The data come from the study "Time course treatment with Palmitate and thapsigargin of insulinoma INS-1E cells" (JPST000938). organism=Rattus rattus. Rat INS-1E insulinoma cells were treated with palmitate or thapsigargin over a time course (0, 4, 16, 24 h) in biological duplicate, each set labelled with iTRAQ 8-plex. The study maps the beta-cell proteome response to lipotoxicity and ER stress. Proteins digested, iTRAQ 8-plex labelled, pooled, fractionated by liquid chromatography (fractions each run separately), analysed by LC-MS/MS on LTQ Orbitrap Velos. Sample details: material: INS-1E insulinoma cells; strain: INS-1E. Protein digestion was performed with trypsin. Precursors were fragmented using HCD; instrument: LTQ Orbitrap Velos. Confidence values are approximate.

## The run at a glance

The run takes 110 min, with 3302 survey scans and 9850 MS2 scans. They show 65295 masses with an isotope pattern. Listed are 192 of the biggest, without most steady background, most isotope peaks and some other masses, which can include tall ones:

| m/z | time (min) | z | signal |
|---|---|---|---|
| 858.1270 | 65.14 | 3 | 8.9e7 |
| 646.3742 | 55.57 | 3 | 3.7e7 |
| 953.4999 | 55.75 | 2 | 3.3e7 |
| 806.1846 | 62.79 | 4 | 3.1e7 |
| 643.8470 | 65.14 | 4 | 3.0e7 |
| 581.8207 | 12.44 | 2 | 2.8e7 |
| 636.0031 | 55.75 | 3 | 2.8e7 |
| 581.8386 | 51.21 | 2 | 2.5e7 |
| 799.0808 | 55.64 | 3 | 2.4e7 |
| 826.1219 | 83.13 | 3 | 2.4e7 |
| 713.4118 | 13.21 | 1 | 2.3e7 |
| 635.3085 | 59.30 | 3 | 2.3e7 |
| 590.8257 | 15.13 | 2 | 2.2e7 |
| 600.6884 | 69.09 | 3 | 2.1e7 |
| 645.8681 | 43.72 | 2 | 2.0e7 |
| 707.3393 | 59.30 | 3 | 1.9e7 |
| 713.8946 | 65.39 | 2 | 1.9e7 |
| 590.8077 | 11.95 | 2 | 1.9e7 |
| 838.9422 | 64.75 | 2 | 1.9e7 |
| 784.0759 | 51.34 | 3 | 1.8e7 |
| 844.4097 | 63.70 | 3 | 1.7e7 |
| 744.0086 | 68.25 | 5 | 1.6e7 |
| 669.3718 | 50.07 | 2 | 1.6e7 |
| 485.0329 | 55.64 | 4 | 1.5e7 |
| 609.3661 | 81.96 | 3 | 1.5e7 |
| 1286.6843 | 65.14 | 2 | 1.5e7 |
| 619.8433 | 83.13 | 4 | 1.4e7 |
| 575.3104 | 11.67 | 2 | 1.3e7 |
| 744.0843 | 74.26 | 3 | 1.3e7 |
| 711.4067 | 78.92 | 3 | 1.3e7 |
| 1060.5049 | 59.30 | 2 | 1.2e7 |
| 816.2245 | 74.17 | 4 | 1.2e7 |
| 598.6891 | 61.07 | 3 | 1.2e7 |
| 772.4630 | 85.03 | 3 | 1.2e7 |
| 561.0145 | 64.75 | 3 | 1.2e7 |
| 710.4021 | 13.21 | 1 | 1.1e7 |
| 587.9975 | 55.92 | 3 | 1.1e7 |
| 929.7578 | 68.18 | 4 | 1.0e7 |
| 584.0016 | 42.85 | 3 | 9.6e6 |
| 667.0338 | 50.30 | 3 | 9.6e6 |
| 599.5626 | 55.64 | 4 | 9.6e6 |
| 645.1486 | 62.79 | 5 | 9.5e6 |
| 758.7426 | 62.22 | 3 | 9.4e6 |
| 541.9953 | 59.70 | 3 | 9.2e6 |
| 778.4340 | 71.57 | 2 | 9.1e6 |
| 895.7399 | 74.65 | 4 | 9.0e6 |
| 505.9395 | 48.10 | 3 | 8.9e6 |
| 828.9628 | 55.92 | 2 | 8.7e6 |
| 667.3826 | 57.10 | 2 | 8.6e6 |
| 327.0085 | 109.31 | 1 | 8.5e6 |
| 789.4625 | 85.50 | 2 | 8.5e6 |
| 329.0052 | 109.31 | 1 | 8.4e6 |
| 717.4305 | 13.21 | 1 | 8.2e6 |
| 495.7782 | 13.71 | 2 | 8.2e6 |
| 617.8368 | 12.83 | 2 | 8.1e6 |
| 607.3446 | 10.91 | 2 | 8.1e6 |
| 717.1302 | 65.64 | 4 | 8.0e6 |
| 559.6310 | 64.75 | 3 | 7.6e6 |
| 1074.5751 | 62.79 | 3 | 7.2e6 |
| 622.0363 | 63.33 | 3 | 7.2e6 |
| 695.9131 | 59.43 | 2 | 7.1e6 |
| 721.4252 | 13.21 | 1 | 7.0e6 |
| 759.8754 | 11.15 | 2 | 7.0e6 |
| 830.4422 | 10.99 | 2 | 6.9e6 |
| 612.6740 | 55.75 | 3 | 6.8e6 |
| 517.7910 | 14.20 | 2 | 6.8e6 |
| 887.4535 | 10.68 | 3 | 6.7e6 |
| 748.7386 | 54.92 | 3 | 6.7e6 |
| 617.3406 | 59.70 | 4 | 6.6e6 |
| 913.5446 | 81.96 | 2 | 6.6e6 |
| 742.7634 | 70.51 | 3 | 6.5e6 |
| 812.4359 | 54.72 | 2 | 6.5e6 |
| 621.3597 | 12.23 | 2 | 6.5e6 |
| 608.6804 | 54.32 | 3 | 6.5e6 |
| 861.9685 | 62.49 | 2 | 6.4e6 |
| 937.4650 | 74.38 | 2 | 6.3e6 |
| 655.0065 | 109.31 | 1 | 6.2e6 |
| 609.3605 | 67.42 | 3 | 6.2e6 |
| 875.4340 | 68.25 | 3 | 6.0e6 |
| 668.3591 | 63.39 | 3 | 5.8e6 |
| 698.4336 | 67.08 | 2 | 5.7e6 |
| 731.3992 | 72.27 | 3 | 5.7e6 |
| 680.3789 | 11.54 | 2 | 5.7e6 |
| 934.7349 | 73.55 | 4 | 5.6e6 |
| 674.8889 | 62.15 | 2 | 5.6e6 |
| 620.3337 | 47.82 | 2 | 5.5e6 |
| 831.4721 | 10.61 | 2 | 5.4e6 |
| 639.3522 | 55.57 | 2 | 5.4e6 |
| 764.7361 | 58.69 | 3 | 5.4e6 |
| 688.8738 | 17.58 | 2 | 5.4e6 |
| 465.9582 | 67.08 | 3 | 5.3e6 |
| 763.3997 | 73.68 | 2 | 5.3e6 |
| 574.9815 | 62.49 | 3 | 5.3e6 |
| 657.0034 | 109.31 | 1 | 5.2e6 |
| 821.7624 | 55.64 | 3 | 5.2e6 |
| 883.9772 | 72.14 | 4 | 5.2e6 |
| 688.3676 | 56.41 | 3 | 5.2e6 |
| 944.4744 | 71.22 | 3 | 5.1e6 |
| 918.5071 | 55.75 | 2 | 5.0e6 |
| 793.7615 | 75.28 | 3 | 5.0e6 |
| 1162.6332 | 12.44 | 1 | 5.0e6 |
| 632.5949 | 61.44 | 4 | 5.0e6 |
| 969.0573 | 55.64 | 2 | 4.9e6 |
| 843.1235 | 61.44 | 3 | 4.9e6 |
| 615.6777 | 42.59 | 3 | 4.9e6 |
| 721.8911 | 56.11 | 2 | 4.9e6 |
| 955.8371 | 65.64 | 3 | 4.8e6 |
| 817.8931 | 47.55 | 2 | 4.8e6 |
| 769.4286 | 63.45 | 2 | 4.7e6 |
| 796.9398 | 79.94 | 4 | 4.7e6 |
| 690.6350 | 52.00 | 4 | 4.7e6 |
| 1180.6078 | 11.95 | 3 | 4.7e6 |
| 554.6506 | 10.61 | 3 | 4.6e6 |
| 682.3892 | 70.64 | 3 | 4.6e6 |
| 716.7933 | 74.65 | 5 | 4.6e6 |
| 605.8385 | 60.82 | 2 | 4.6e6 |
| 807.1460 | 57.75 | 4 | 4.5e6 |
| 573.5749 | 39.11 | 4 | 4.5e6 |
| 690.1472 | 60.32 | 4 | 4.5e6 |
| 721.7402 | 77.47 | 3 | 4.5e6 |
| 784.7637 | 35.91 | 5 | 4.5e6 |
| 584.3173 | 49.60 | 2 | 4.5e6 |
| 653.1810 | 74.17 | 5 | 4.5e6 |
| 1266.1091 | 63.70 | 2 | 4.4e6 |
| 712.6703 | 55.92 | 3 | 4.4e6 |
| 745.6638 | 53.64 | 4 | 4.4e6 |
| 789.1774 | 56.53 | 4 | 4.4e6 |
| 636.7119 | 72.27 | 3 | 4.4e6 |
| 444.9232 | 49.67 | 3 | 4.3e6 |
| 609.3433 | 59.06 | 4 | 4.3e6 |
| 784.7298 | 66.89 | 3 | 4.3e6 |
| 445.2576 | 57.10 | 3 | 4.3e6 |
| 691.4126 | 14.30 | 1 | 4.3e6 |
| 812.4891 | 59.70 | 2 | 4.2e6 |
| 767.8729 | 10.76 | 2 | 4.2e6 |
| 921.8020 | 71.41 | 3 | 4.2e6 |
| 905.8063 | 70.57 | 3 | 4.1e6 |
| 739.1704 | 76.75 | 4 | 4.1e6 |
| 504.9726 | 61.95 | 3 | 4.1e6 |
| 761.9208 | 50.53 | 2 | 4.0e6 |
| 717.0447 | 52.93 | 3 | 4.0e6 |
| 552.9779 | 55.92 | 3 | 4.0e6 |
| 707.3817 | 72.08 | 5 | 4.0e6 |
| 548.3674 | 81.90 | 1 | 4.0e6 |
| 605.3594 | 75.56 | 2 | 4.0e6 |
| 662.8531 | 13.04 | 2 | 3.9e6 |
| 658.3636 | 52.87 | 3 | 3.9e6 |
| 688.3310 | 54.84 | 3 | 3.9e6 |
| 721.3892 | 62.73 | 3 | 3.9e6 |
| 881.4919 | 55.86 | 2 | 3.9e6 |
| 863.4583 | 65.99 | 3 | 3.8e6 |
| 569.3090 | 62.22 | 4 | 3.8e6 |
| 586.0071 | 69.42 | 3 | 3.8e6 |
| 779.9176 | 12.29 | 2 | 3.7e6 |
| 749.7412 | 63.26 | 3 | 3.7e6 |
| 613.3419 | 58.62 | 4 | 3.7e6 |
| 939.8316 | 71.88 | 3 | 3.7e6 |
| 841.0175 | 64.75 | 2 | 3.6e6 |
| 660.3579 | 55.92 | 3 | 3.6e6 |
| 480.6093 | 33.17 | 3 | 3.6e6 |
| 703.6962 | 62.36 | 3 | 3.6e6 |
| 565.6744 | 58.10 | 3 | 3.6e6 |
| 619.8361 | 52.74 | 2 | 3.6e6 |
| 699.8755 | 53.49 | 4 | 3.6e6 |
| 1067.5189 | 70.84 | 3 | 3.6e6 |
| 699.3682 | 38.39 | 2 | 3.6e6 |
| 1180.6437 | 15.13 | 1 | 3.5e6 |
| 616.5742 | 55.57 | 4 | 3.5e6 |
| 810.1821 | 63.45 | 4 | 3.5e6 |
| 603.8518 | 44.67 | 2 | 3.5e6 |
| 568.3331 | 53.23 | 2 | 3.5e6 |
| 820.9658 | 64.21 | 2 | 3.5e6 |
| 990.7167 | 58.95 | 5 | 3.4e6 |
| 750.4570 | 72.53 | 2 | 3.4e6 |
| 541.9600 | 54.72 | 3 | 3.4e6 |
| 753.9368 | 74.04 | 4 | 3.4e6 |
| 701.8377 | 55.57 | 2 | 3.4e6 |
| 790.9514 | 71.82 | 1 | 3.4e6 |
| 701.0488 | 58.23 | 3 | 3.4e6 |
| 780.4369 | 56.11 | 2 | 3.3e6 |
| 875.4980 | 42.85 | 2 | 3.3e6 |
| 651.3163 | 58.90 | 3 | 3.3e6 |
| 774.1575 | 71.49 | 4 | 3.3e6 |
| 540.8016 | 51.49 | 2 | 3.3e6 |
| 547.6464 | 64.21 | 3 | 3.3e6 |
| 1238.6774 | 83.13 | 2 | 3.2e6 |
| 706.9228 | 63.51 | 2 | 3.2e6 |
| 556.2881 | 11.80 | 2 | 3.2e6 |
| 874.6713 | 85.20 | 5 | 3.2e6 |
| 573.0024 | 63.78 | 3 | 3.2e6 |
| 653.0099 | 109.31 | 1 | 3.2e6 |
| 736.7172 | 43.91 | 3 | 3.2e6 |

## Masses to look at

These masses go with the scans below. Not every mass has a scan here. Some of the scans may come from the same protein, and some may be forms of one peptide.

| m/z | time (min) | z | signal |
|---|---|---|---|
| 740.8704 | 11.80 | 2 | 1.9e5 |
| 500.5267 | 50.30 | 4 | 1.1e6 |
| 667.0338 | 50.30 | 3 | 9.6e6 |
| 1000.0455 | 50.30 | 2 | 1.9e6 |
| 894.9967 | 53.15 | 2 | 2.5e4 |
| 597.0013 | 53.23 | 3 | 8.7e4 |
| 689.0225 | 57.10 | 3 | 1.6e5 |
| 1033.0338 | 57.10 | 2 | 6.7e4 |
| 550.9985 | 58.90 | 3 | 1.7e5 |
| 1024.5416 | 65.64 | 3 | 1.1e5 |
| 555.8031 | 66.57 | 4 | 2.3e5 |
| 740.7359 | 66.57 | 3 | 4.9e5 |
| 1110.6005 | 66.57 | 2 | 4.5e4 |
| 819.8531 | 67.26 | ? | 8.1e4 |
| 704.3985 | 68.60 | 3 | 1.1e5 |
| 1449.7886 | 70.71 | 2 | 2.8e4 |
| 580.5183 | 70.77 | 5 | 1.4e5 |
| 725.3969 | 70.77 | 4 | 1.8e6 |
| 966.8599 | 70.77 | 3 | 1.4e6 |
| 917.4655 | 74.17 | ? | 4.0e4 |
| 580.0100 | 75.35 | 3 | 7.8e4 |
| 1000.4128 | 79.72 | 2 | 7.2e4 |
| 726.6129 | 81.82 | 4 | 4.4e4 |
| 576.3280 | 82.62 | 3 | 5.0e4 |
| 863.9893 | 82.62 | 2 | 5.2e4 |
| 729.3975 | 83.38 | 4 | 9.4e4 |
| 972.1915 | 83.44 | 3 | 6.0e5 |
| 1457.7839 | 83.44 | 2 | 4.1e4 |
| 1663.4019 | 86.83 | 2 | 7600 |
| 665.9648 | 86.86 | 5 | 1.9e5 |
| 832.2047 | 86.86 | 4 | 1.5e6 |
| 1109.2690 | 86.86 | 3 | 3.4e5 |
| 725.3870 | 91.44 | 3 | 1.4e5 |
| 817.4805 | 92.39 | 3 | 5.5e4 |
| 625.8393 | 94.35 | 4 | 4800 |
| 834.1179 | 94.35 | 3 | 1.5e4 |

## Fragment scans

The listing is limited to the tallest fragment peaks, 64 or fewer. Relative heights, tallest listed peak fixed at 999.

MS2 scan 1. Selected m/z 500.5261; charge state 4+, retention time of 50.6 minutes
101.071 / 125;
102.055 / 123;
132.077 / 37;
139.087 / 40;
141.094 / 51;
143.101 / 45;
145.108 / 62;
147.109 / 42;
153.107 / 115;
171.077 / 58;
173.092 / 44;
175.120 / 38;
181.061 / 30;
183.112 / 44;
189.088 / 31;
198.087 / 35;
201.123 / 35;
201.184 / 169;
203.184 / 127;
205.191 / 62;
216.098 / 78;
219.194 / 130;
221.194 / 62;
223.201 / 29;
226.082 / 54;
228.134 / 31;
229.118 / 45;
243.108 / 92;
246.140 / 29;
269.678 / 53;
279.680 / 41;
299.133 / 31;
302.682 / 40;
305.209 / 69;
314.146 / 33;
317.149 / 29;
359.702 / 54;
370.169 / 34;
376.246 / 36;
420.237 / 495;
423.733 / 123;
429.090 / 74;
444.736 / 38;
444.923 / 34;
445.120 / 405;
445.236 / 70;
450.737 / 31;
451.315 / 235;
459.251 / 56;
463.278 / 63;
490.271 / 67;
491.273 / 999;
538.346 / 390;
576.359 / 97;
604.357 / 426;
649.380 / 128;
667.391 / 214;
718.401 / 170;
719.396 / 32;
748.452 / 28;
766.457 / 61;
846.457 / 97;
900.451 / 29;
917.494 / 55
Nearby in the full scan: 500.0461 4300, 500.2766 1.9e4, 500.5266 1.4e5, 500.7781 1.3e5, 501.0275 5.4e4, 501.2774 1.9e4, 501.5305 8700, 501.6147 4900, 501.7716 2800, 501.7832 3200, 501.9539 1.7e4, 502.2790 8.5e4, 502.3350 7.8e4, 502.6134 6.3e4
Matched peaks:
mz,ion
451.315,y1
538.346,y2
269.678,y2^2+
667.391,y3
766.457,y4
420.237,b1
491.273,b2
604.357,b3
718.401,b4
846.457,b5
917.494,b6
649.380,y3-H2O
748.452,y4-H2O
463.278,a2
576.359,a3
171.077,internal-TS-H2O
173.092,internal-AT
189.088,internal-TS
198.087,internal-SQ-H2O
201.123,internal-VE-CO
216.098,internal-SQ
228.134,internal-LN
229.118,internal-VE
243.108,internal-NQ
299.133,internal-TSQ-H2O
314.146,internal-NQA
317.149,internal-TSQ
101.071,imm. Q
102.055,imm. E
305.209,tag ion
719.396,b4 isotope
Candidate peptides:
#1 (itraq8)-DALNQATSQVESK(itraq8): very strong
From: Ribosome-binding protein 1 (Rrbp1, F1M853, Rattus norvegicus)

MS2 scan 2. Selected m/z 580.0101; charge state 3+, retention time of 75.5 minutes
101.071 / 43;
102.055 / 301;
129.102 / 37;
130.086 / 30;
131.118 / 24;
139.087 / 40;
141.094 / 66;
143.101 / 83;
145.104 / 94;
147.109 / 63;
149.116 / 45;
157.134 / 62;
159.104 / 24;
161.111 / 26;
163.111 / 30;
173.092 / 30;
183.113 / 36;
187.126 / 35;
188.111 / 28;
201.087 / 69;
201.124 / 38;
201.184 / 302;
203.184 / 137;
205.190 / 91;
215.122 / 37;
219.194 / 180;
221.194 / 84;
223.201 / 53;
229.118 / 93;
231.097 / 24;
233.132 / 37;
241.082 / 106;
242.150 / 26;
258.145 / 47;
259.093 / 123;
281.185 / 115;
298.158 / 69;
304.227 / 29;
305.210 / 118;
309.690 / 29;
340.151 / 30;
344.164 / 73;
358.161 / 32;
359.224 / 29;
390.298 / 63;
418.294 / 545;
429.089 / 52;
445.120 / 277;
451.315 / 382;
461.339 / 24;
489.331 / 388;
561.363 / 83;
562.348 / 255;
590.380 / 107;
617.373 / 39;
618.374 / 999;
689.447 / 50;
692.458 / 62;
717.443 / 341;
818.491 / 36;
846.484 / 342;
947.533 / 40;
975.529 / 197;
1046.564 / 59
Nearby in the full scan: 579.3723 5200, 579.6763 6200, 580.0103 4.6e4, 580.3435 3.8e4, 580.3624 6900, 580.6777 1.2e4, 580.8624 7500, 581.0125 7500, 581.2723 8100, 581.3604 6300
Matched peaks:
mz,ion
451.315,y1
692.458,y3
418.294,b1
489.331,b2
618.374,b3
717.443,b4
846.484,b5
975.529,b6
1046.564,b7
561.363,y2-H2O
562.348,y2-NH3
390.298,a1
461.339,a2
590.380,a3
689.447,a4
818.491,a5
947.533,a6
173.092,internal-AE-CO
201.087,internal-AE
201.124,internal-EV-CO
229.118,internal-EV
231.097,internal-EE-CO
241.082,internal-EE-H2O
242.150,internal-LQ
259.093,internal-EE
340.151,internal-EVE-H2O
358.161,internal-EVE
101.071,imm. Q
102.055,imm. E
305.210,tag ion
Candidate peptides:
#1 (itraq8)-LAEVEEALQK(itraq8): very strong
From: Keratin, type II cytoskeletal 7 (Krt7, A6KCP5, Rattus norvegicus) (or a close relative)

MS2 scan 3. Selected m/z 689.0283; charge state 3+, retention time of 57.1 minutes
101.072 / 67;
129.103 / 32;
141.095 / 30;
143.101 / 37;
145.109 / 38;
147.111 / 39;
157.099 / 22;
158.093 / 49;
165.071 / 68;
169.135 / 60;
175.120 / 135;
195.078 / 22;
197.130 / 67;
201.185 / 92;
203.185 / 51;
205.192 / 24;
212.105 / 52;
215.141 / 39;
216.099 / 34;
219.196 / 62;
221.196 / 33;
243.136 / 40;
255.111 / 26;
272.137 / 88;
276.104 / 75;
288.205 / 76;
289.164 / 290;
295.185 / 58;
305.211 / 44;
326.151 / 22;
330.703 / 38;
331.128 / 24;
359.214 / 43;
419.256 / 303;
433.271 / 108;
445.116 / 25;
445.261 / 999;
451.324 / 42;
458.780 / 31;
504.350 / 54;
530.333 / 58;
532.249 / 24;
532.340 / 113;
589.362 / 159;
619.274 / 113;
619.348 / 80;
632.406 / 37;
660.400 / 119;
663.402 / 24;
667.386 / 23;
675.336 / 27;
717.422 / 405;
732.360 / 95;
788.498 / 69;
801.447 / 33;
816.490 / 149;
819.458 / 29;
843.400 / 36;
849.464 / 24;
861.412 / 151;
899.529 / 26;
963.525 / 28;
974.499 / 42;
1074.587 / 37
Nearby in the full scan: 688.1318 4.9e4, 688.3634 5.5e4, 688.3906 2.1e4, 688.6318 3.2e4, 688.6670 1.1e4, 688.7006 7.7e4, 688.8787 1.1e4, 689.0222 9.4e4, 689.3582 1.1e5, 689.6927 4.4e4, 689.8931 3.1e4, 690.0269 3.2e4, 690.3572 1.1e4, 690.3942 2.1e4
Matched peaks:
mz,ion
175.120,y1
289.164,y2
532.249,y4
619.274,y5
732.360,y6
861.412,y7
974.499,y8
419.256,b1
532.340,b2
589.362,b3
660.400,b4
717.422,b5
816.490,b6
963.525,b7
158.093,y1-NH3
272.137,y2-NH3
843.400,y7-H2O
899.529,b7-CH4SO
504.350,a2
632.406,a4
788.498,a6
129.103,internal-GV-CO
157.099,internal-GV
215.141,internal-IE-CO
216.099,internal-SQ
243.136,internal-IE
276.104,internal-M(ox)Q
331.128,internal-SQD
101.072,imm. Q
305.211,tag ion
Candidate peptides:
#1 (itraq8)-NIGAGVM(ox)QIEISQDNR: very strong
From: Dmx-like 2 (Dmxl2, F1M3W5, Rattus norvegicus)

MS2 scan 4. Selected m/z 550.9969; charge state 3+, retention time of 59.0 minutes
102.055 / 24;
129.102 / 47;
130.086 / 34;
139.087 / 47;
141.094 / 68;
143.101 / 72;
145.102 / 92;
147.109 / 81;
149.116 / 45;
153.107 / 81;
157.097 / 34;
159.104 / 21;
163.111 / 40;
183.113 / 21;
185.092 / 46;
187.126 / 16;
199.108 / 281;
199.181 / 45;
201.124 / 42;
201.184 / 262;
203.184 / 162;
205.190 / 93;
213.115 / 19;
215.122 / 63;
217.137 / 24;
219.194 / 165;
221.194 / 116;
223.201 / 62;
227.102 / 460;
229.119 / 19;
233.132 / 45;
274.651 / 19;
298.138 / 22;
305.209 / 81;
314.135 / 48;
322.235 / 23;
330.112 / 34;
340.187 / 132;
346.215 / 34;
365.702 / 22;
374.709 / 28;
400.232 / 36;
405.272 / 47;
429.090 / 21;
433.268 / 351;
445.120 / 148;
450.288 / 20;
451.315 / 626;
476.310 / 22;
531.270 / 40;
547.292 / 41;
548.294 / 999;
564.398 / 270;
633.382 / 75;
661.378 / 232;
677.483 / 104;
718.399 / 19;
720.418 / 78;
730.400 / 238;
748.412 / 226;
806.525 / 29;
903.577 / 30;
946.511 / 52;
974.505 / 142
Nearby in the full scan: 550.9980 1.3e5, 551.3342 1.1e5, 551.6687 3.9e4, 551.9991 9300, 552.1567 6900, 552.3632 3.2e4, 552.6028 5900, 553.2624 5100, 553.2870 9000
Matched peaks:
mz,ion
451.315,y1
564.398,y2
677.483,y3
806.525,y4
903.577,y5
433.268,b1
548.294,b2
661.378,b3
748.412,b4
974.505,b6
531.270,b2-NH3
730.400,b4-H2O
405.272,a1
633.382,a3
720.418,a4
946.511,a6
157.097,internal-SP-CO
183.113,internal-LS-H2O
185.092,internal-SP
199.108,internal-PE-CO
201.124,internal-LS
227.102,internal-PE
229.119,internal-DL
314.135,internal-SPE
340.187,internal-PEL
102.055,imm. E
305.209,tag ion
Candidate peptides:
#1 (itraq8)-QDLSPELLK(itraq8): strong
From: Rab3 GTPase-activating protein non-catalytic subunit (Rab3gap2, Q5U1Z0, Rattus norvegicus)

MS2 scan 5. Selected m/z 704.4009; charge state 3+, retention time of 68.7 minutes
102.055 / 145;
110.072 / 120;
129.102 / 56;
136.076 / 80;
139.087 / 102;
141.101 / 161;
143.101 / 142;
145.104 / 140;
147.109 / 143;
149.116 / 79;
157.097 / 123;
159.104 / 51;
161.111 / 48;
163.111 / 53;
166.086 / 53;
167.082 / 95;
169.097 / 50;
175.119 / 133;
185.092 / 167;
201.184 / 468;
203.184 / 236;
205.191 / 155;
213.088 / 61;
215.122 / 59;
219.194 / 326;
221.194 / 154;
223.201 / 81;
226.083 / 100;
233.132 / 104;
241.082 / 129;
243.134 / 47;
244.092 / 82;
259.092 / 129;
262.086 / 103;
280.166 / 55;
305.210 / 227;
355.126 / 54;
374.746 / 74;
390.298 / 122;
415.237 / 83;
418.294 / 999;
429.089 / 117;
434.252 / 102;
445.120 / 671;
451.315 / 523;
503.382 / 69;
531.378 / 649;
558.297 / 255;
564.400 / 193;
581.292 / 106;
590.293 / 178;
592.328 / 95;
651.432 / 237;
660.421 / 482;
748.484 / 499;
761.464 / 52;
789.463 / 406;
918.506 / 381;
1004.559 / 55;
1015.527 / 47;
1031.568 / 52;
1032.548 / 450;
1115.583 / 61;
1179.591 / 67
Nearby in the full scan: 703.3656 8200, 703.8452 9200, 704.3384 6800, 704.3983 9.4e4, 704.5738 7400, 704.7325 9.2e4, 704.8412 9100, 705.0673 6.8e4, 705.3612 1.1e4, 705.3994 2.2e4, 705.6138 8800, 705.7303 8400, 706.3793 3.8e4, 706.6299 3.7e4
Matched peaks:
mz,ion
451.315,y1
564.400,y2
651.432,y3
748.484,y4
374.746,y4^2+
418.294,b1
531.378,b2
660.421,b3
789.463,b4
918.506,b5
1032.548,b6
1179.591,b7
1015.527,b6-NH3
1115.583,b7-CH4SO
390.298,a1
503.382,a2
761.464,a4
1004.559,a6
141.101,internal-AP-CO
157.097,internal-PS-CO
167.082,internal-PS-H2O
169.097,internal-AP
185.092,internal-PS
226.083,internal-EN-H2O
241.082,internal-EE-H2O
243.134,internal-IE
244.092,internal-EN
259.092,internal-EE
262.086,internal-NM(ox)
102.055,imm. E
305.210,tag ion
Candidate peptides:
#1 (itraq8)-LIEEENM(ox)LAPSLK(itraq8): very strong
From: Gamma-tubulin complex component (Tubgcp4, A6HPM6, Rattus norvegicus)

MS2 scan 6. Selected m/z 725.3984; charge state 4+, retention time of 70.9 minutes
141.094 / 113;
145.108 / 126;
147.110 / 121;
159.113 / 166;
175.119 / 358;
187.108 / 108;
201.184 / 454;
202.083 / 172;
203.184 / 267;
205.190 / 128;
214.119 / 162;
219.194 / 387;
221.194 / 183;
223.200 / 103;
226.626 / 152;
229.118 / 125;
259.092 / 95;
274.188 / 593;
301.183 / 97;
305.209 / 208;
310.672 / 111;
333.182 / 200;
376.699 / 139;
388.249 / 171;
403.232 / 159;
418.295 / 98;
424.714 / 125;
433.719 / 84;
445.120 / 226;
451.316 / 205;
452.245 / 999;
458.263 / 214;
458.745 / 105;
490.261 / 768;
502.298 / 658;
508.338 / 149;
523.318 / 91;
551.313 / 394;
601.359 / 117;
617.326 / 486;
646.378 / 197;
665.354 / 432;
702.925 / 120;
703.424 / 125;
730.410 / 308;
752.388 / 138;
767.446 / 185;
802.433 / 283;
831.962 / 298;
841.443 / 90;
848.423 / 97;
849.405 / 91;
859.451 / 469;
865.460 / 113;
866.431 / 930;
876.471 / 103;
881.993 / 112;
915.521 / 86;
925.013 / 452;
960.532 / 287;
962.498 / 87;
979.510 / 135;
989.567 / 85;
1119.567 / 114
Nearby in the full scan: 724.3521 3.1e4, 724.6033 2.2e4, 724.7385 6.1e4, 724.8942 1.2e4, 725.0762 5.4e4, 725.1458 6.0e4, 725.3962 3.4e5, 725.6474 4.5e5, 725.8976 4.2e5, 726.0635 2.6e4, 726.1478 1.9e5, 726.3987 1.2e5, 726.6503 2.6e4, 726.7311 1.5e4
Matched peaks:
mz,ion
175.119,y1
274.188,y2
403.232,y3
502.298,y4
617.326,y5
730.410,y6
859.451,y7
646.378,y8^2+
702.925,y9^2+
767.446,y10^2+
831.962,y11^2+
925.013,y13^2+
960.532,y14^2+
452.245,b1
551.313,b2
665.354,b3
752.388,b4
866.431,b5
979.510,b6
841.443,y7-H2O
601.359,b3-CH4SO
802.433,b5-CH4SO
848.423,b5-H2O
849.405,b5-NH3
915.521,b6-CH4SO
962.498,b6-NH3
1119.567,b8-H2O
523.318,a2
159.113,internal-SV-CO
187.108,internal-SV
202.083,internal-NS
214.119,internal-VN
229.118,internal-VE
259.092,internal-EE
305.209,tag ion
703.424,y9^2+ isotope
Candidate peptides:
#1 (itraq8)-M(ox)VNSNLASVEELK(itraq8)EIDVEVR: very strong
From: Pyruvate dehydrogenase E1 component subunit alpha, somatic form, mitochondrial (Pdha1, P26284, Rattus norvegicus)

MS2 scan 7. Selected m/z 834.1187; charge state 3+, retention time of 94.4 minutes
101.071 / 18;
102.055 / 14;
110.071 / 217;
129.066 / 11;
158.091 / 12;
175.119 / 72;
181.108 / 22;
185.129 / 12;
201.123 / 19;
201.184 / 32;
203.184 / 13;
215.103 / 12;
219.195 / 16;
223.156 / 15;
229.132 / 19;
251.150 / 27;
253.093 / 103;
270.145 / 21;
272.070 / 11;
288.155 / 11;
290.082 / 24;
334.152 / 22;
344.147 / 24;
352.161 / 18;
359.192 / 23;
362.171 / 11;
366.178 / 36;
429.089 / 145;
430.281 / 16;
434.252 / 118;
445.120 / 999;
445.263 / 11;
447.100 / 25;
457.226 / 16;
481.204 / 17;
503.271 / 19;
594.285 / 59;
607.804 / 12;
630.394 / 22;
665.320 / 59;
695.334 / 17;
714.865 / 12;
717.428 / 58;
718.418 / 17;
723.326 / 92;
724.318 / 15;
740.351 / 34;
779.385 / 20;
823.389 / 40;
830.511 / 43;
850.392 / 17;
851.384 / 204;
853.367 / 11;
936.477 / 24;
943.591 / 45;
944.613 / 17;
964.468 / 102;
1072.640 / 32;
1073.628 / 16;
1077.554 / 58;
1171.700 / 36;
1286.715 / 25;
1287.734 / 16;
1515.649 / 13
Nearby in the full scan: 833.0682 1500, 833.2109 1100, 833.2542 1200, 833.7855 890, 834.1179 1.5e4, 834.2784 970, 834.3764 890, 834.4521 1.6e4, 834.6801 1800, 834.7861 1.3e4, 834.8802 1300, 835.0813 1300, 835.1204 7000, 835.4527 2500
Matched peaks:
mz,ion
175.119,y1
430.281,y4
630.394,y6
717.428,y7
830.511,y8
943.591,y9
1072.640,y10
1171.700,y11
1286.715,y12
434.252,b1
594.285,b2
723.326,b3
851.384,b4
964.468,b5
1077.554,b6
607.804,b7^2+
665.320,b8^2+
714.865,b9^2+
779.385,b10^2+
158.091,y1-NH3
229.132,y2-NH3
695.334,a3
823.389,a4
936.477,a5
185.129,internal-LA
201.123,internal-LS
215.103,internal-DV
223.156,internal-LH-CO
251.150,internal-LH
253.093,internal-HD
270.145,internal-LSS-H2O
272.070,internal-C(cam)E-H2O
288.155,internal-LSS
290.082,internal-C(cam)E
344.147,internal-DVE
352.161,internal-HDV
359.192,internal-SSLA
366.178,internal-LHD
457.226,internal-DVEL
481.204,internal-HDVE
101.071,imm. Q
102.055,imm. E
110.071,imm. H
724.318,b3 isotope
1073.628,y10 isotope
1287.734,y12 isotope
Candidate peptides:
#1 (itraq8)-EC(cam)EQILHDVELLSSLALAR: very strong
From: Alpha-mannosidase 2C1 (Man2c1, P21139, Rattus norvegicus)

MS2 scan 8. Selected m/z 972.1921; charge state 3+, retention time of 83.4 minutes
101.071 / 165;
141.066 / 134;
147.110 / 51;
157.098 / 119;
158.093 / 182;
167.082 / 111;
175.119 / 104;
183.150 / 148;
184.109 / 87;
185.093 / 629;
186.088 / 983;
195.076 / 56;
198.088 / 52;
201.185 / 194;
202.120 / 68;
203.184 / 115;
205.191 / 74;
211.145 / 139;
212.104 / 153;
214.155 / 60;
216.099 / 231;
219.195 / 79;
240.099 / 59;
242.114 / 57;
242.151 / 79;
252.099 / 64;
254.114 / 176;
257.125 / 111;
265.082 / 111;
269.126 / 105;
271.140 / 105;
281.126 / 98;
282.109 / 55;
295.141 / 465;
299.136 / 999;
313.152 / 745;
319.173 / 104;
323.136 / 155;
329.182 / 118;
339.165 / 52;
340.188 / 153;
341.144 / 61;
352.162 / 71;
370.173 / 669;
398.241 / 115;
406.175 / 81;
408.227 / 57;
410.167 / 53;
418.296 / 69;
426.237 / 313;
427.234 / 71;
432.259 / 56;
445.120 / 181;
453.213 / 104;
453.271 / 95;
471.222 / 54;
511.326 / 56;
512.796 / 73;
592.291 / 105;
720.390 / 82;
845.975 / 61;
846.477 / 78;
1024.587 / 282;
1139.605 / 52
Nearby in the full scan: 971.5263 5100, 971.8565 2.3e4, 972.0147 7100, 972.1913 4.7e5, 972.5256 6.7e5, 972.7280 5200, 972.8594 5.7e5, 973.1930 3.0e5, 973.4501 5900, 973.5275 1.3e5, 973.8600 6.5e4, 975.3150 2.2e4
Matched peaks:
mz,ion
175.119,y1
319.173,y3
432.259,y4
592.291,y5
1024.587,y6
512.796,y6^2+
1139.605,y7
845.975,y12^2+
185.093,b2
299.136,b3
370.173,b4
471.222,b5
158.093,y1-NH3
167.082,b2-H2O
281.126,b3-H2O
282.109,b3-NH3
352.162,b4-H2O
453.213,b5-H2O
157.098,a2
271.140,a3
257.125,internal-ANA
295.141,internal-TNP-H2O
313.152,internal-TNP
329.182,internal-SQL
340.188,internal-PLE
426.237,internal-PSQL
453.271,internal-LPLE
101.071,imm. Q
427.234,internal-PSQL isotope
846.477,y12^2+ isotope
Candidate peptides:
#1 (ac)-AANATTNPSQLLPLELVDK(itraq8)C(cam)IGSR: strong
From: U6 snRNA-associated Sm-like protein LSm5 (Lsm5, D3ZBJ0, Rattus norvegicus)

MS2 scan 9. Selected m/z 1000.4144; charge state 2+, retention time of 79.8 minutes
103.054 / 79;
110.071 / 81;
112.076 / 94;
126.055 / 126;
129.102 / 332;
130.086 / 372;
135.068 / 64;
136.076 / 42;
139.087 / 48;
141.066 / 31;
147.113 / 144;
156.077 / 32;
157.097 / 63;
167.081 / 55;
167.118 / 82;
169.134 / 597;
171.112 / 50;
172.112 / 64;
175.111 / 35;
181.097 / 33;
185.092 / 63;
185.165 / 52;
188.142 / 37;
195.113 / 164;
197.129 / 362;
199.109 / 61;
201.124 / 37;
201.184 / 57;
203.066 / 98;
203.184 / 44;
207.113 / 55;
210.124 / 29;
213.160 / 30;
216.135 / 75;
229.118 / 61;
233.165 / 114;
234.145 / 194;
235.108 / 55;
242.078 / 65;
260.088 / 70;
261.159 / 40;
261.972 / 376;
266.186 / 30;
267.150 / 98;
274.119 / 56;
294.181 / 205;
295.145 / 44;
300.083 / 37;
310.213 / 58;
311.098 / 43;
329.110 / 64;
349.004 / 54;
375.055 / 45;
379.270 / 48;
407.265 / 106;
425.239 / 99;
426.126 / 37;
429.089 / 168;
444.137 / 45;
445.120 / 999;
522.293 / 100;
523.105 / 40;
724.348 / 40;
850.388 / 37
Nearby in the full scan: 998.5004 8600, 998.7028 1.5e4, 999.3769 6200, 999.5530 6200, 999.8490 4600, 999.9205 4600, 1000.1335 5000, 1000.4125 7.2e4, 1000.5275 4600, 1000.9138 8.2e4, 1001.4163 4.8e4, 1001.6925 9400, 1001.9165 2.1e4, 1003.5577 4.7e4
Matched peaks: -
Candidate peptides: no reliable match

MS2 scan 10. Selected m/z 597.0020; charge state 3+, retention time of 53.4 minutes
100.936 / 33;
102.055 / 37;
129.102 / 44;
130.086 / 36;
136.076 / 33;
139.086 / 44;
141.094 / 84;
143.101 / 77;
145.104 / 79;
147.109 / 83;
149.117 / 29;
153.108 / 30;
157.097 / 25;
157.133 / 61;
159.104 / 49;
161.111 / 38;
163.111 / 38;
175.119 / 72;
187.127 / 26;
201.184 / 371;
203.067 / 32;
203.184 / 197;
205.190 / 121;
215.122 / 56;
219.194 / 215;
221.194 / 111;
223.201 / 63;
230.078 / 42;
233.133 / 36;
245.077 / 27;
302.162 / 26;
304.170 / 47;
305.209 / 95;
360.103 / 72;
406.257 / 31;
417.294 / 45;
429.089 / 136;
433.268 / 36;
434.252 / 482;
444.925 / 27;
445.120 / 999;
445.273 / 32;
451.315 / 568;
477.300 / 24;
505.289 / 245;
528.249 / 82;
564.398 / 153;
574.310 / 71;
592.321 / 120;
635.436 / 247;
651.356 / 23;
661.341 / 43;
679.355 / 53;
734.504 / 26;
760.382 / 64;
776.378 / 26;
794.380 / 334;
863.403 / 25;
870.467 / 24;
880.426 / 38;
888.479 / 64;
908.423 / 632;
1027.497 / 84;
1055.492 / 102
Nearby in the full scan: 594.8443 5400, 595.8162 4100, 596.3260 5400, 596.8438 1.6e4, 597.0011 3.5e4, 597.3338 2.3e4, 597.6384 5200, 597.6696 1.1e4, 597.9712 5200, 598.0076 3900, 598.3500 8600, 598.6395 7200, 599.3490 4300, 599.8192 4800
Matched peaks:
mz,ion
451.315,y1
564.398,y2
635.436,y3
734.504,y4
434.252,b1
505.289,b2
592.321,b3
679.355,b4
794.380,b5
908.423,b6
1055.492,b7
574.310,b3-H2O
661.341,b4-H2O
406.257,a1
477.300,a2
651.356,a4
880.426,a6
1027.497,a7
203.067,internal-SD
230.078,internal-DN
102.055,imm. E
305.209,tag ion
Candidate peptides:
#1 (itraq8)-EASSDNFVAIK(itraq8): very strong
From: UBX domain-containing protein 4 (Ubxn4, Q5HZY0, Rattus norvegicus)

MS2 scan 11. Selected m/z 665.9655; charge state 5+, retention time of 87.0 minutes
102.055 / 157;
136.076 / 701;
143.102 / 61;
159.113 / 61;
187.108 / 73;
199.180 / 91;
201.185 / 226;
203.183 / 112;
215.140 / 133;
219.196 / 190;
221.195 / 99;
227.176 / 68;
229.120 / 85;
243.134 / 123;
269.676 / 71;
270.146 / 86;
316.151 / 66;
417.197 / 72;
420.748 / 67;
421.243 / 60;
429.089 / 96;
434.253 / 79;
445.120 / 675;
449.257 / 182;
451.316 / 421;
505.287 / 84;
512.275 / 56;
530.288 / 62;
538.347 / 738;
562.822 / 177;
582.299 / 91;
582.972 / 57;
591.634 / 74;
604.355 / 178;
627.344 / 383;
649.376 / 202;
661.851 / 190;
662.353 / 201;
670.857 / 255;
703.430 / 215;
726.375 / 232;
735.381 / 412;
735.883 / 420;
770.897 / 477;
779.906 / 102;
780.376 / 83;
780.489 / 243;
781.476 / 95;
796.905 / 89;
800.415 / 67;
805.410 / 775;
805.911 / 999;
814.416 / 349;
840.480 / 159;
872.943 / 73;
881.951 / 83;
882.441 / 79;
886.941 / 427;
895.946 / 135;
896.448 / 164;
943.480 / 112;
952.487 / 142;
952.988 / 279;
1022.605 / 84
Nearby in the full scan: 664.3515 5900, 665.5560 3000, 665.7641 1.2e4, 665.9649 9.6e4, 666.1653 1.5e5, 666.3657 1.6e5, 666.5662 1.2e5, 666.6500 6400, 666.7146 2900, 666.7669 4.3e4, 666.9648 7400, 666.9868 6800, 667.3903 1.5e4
Matched peaks:
mz,ion
451.316,y1
538.347,y2
269.676,y2^2+
780.489,y4
1022.605,y6
434.253,b1
505.287,b2
604.355,b3
703.430,b4
840.480,b5
420.748,b5^2+
449.257,b6^2+
562.822,b8^2+
627.344,b9^2+
670.857,b10^2+
735.381,b11^2+
770.897,b12^2+
814.416,b13^2+
895.946,b14^2+
952.487,b15^2+
649.376,y3-H2O
661.851,b10-H2O^2+
726.375,b11-H2O^2+
805.410,b13-H2O^2+
805.911,b13-NH3^2+
886.941,b14-H2O^2+
943.480,b15-H2O^2+
662.353,precursor-H2O^5+
159.113,internal-SV-CO
187.108,internal-SV
199.180,internal-LI-CO
215.140,internal-IT
227.176,internal-LI
229.120,internal-VE
243.134,internal-EL
316.151,internal-SVE
417.197,internal-TSVE
102.055,imm. E
136.076,imm. Y
421.243,b5^2+ isotope
735.883,b11^2+ isotope
896.448,b14^2+ isotope
952.988,b15^2+ isotope
Candidate peptides:
#1 (itraq8)-EAVVHGLNESEASYLITSVELLESK(itraq8): very strong
From: Long-chain-fatty-acid--CoA ligase 4 (Acsl4, O35547, Rattus norvegicus)

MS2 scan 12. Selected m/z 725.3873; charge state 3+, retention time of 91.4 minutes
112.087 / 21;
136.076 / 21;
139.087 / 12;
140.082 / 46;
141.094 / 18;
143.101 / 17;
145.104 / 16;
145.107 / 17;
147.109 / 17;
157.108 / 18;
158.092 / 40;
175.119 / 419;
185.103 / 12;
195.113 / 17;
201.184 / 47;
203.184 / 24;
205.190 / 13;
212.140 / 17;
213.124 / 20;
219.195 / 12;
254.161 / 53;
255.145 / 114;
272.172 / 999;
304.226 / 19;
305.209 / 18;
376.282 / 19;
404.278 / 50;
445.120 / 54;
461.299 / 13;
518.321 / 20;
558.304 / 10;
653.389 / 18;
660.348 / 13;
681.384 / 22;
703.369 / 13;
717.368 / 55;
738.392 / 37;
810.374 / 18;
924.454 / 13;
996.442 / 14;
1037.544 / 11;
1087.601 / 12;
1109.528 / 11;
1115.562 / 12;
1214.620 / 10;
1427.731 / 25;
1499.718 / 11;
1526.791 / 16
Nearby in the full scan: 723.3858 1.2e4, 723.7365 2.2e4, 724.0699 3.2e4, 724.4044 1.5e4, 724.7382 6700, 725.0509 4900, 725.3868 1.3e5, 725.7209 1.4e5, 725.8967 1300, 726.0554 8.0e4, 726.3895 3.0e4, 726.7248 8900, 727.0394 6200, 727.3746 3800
Matched peaks: -
Candidate peptides: no reliable match

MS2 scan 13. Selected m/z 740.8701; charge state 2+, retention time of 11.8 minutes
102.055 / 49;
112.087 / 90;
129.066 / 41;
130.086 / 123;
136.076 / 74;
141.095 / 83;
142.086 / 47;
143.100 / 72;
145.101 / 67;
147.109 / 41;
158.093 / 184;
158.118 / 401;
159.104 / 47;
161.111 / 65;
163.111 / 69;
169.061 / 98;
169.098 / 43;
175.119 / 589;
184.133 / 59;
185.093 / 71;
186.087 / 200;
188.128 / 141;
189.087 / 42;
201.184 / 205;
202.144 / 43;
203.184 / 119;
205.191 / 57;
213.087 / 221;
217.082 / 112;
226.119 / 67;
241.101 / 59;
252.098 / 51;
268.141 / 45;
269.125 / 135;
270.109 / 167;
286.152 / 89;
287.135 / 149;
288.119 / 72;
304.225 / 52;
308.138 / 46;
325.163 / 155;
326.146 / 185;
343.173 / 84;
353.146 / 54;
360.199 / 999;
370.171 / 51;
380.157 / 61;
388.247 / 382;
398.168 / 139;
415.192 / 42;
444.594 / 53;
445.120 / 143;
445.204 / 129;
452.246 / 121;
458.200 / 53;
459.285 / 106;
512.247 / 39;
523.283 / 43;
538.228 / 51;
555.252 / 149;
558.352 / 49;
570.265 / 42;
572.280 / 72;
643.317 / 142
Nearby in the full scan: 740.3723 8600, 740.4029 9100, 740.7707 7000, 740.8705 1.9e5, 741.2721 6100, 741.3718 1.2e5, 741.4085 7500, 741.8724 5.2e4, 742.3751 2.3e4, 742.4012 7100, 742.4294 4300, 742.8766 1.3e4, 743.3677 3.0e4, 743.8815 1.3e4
Matched peaks:
mz,ion
175.119,y1
360.199,y3
572.280,y5
643.317,y6
452.246,b1
523.283,b2
158.093,y1-NH3
286.152,y2-NH3
343.173,y3-NH3
458.200,y4-NH3
555.252,y5-NH3
459.285,b2-CH4SO
558.352,b3-CH4SO
270.109,internal-PDG
288.119,internal-SEA
398.168,internal-PDGQ
102.055,imm. E
112.087,imm. R-NH3
Candidate peptides:
#1 (itraq8)-M(ox)AVSEAPDGQR: very strong
From: Oxysterol-binding protein (Osbpl7, A0ABK0L2K0, Rattus norvegicus)

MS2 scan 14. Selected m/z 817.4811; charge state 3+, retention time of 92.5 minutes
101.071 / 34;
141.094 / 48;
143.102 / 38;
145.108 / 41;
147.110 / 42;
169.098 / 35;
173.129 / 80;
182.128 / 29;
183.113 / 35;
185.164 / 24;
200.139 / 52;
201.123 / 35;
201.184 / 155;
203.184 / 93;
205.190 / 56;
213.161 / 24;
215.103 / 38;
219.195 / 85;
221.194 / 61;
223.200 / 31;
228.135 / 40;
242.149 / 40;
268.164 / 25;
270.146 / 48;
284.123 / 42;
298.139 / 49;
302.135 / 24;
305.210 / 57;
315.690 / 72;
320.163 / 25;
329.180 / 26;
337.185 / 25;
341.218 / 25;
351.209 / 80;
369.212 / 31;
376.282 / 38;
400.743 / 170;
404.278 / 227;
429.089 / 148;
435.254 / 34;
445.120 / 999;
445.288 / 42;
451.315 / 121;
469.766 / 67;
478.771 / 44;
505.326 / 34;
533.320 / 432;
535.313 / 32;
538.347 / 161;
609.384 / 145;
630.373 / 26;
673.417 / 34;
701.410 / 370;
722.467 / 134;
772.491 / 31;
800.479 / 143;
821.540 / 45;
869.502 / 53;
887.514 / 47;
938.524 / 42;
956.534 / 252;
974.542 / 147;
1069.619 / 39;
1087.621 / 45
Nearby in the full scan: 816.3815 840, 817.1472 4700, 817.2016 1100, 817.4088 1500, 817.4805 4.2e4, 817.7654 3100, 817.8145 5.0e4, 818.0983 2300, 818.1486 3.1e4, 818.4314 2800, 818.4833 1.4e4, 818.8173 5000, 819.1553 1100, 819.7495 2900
Matched peaks:
mz,ion
451.315,y1
538.347,y2
609.384,y3
722.467,y4
821.540,y5
404.278,b1
533.320,b2
630.373,b3
701.410,b4
800.479,b5
887.514,b6
974.542,b7
1087.621,b8
869.502,b6-H2O
956.534,b7-H2O
1069.619,b8-H2O
376.282,a1
505.326,a2
673.417,a4
772.491,a5
169.098,internal-PA
173.129,internal-SI-CO
183.113,internal-SI-H2O
185.164,internal-IV-CO
200.139,internal-QV-CO
201.123,internal-SI
213.161,internal-IV
215.103,internal-VN(deam)
228.135,internal-QV
242.149,internal-IQ
268.164,internal-PAV
284.123,internal-VN(deam)S-H2O
298.139,internal-EPA
302.135,internal-VN(deam)S
329.180,internal-SIQ
341.218,internal-IQV
101.071,imm. Q
305.210,tag ion
Candidate peptides:
#1 (itraq8)-VEPAVSSIVN(deam)SIQVLASK(itraq8): moderate
#2 (itraq8)-VEPAVSSIVNSIQ(deam)VLASK(itraq8): very weak
From: Ribosome-binding protein 1 (Rrbp1, F1M853, Rattus norvegicus)

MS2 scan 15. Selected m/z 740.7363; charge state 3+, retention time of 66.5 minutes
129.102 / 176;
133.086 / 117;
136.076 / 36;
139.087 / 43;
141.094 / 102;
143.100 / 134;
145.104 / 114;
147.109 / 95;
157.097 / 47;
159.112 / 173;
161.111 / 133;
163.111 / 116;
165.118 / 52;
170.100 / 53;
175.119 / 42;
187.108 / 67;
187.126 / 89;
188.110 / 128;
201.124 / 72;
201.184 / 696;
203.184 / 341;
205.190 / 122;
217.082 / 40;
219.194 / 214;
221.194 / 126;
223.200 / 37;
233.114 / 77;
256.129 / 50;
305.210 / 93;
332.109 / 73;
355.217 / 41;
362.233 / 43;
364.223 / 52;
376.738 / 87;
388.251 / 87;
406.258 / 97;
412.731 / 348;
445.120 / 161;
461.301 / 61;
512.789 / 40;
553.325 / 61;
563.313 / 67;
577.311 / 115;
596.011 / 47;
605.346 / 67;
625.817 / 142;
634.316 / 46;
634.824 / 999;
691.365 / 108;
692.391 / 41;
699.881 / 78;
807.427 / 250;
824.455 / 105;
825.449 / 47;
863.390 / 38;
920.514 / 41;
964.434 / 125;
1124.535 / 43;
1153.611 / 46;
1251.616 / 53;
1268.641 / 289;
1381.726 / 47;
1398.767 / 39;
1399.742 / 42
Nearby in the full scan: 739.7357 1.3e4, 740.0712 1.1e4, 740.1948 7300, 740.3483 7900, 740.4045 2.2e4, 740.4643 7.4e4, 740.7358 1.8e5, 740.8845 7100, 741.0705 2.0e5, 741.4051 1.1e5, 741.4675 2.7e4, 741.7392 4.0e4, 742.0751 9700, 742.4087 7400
Matched peaks:
mz,ion
233.114,y2
406.258,b1
553.325,b2
355.217,b3^2+
824.455,b4
412.731,b4^2+
512.789,b6^2+
1153.611,b7
577.311,b7^2+
1268.641,b8
634.824,b8^2+
1381.726,b9
691.365,b9^2+
807.427,b4-NH3
920.514,b5-NH3
1251.616,b8-NH3
625.817,b8-H2O^2+
332.109,internal-SED
305.210,tag ion
825.449,b4 isotope
Candidate peptides:
#1 (itraq8)-TFRDISEDLK(itraq8)SSVD: very strong
From: Transmembrane protein 245 (Tmem245, D3ZXD8, Rattus norvegicus)

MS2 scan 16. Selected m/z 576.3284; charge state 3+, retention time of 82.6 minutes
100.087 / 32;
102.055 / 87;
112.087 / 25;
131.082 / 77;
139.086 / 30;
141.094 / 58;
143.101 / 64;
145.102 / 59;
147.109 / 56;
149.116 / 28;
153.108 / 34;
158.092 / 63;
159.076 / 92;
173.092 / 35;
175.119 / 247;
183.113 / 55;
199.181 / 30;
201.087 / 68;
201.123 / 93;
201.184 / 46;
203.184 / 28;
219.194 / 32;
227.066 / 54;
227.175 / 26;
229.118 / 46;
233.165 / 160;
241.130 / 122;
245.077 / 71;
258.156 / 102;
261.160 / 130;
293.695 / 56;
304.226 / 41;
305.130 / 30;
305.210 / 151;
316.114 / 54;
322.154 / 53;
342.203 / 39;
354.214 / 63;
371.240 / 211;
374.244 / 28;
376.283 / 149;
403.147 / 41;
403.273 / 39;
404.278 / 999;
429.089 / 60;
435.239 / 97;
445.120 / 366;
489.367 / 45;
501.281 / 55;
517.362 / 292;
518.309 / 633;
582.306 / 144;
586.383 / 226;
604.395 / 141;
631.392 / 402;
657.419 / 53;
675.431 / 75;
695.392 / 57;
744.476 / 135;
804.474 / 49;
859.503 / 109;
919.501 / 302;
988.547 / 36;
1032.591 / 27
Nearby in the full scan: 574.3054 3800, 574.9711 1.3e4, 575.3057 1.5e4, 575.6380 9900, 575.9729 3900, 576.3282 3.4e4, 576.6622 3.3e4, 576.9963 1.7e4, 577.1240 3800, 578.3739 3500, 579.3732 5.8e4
Matched peaks:
mz,ion
175.119,y1
322.154,y2
435.239,y3
582.306,y4
695.392,y5
404.278,b1
517.362,b2
604.395,b3
675.431,b4
804.474,b5
919.501,b6
1032.591,b7
158.092,y1-NH3
258.156,y2-CH4SO
305.130,y2-NH3
371.240,y3-CH4SO
518.309,y4-CH4SO
631.392,y5-CH4SO
744.476,y6-CH4SO
859.503,y7-CH4SO
988.547,y8-CH4SO
586.383,b3-H2O
657.419,b4-H2O
376.283,a1
489.367,a2
131.082,internal-SA-CO
159.076,internal-SA
173.092,internal-AE-CO
183.113,internal-IS-H2O
199.181,internal-LL-CO
201.087,internal-AE
201.123,internal-IS
227.066,internal-ED-H2O
227.175,internal-LL
229.118,internal-DL
233.165,internal-LF-CO
245.077,internal-ED
261.160,internal-LF
316.114,internal-AED
342.203,internal-DLL
374.244,internal-LLF
403.147,internal-SAED
102.055,imm. E
112.087,imm. R-NH3
305.210,tag ion
Candidate peptides:
#1 (itraq8)-VISAEDLLFLM(ox)R: very strong
From: SPT3 homolog, SAGA and STAGA complex component (Supt3h, A0A8I5YBB9, Rattus norvegicus)

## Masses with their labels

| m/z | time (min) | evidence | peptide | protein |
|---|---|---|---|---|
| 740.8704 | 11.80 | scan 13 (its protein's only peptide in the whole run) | (itraq8)-M(ox)AVSEAPDGQR | Osbpl7 (rests on one peptide) |
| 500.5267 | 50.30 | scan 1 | (itraq8)-DALNQATSQVESK(itraq8) | Rrbp1 |
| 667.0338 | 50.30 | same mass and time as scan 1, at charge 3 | (itraq8)-DALNQATSQVESK(itraq8) | Rrbp1 |
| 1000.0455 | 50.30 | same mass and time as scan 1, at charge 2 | (itraq8)-DALNQATSQVESK(itraq8) | Rrbp1 |
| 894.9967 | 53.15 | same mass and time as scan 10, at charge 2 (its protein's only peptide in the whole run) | (itraq8)-EASSDNFVAIK(itraq8) | Ubxn4 (rests on one peptide) |
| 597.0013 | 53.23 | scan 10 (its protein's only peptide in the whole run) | (itraq8)-EASSDNFVAIK(itraq8) | Ubxn4 (rests on one peptide) |
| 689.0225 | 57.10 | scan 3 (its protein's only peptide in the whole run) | (itraq8)-NIGAGVM(ox)QIEISQDNR | Dmxl2 (rests on one peptide) |
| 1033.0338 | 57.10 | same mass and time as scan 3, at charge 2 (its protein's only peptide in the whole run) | (itraq8)-NIGAGVM(ox)QIEISQDNR | Dmxl2 (rests on one peptide) |
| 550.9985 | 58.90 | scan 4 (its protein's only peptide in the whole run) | (itraq8)-QDLSPELLK(itraq8) | Rab3gap2 (rests on one peptide) |
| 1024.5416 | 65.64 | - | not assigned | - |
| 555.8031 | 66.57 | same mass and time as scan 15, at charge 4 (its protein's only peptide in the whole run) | (itraq8)-TFRDISEDLK(itraq8)SSVD | Tmem245 (rests on one peptide) |
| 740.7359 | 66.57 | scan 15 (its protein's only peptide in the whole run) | (itraq8)-TFRDISEDLK(itraq8)SSVD | Tmem245 (rests on one peptide) |
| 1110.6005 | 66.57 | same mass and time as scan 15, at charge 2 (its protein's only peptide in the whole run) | (itraq8)-TFRDISEDLK(itraq8)SSVD | Tmem245 (rests on one peptide) |
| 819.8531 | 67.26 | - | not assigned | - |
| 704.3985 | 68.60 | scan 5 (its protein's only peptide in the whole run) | (itraq8)-LIEEENM(ox)LAPSLK(itraq8) | Tubgcp4 (rests on one peptide) |
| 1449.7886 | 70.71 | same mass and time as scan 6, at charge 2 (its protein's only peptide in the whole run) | (itraq8)-M(ox)VNSNLASVEELK(itraq8)EIDVEVR | Pdha1 (rests on one peptide) |
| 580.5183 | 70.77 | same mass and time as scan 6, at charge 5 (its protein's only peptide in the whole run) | (itraq8)-M(ox)VNSNLASVEELK(itraq8)EIDVEVR | Pdha1 (rests on one peptide) |
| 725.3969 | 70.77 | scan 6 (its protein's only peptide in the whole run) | (itraq8)-M(ox)VNSNLASVEELK(itraq8)EIDVEVR | Pdha1 (rests on one peptide) |
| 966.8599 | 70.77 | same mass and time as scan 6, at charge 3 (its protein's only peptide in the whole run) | (itraq8)-M(ox)VNSNLASVEELK(itraq8)EIDVEVR | Pdha1 (rests on one peptide) |
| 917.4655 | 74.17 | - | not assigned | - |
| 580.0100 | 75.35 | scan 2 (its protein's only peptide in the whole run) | (itraq8)-LAEVEEALQK(itraq8) | Krt7 (or a close relative) (rests on one peptide) |
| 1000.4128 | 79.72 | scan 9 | not assigned | - |
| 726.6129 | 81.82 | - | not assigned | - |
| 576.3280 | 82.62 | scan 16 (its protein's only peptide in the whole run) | (itraq8)-VISAEDLLFLM(ox)R | Supt3h (rests on one peptide) |
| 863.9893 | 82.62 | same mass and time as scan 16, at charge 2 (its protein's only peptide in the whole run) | (itraq8)-VISAEDLLFLM(ox)R | Supt3h (rests on one peptide) |
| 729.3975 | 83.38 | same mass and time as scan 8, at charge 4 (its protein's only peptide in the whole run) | (ac)-AANATTNPSQLLPLELVDK(itraq8)C(cam)IGSR | Lsm5 (rests on one peptide) |
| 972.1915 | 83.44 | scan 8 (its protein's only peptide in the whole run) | (ac)-AANATTNPSQLLPLELVDK(itraq8)C(cam)IGSR | Lsm5 (rests on one peptide) |
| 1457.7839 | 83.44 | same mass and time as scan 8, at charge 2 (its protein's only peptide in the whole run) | (ac)-AANATTNPSQLLPLELVDK(itraq8)C(cam)IGSR | Lsm5 (rests on one peptide) |
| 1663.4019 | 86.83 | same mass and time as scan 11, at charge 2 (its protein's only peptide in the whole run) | (itraq8)-EAVVHGLNESEASYLITSVELLESK(itraq8) | Acsl4 (rests on one peptide) |
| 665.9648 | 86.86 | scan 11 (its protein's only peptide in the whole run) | (itraq8)-EAVVHGLNESEASYLITSVELLESK(itraq8) | Acsl4 (rests on one peptide) |
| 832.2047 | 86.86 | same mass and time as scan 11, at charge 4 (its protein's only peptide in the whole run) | (itraq8)-EAVVHGLNESEASYLITSVELLESK(itraq8) | Acsl4 (rests on one peptide) |
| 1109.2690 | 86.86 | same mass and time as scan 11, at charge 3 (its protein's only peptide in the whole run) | (itraq8)-EAVVHGLNESEASYLITSVELLESK(itraq8) | Acsl4 (rests on one peptide) |
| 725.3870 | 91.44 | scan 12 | not assigned | - |
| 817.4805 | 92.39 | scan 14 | (itraq8)-VEPAVSSIVN(deam)SIQVLASK(itraq8) (uncertain) | Rrbp1 |
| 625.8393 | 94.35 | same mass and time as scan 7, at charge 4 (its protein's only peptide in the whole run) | (itraq8)-EC(cam)EQILHDVELLSSLALAR | Man2c1 (rests on one peptide) |
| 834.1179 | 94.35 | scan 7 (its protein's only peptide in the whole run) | (itraq8)-EC(cam)EQILHDVELLSSLALAR | Man2c1 (rests on one peptide) |

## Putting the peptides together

- Scans 1 and 14: 2 peptides of Ribosome-binding protein 1 (Rrbp1, F1M853, Rattus norvegicus). These scans cover residues 149-166 and 857-869 of its 1453 residues.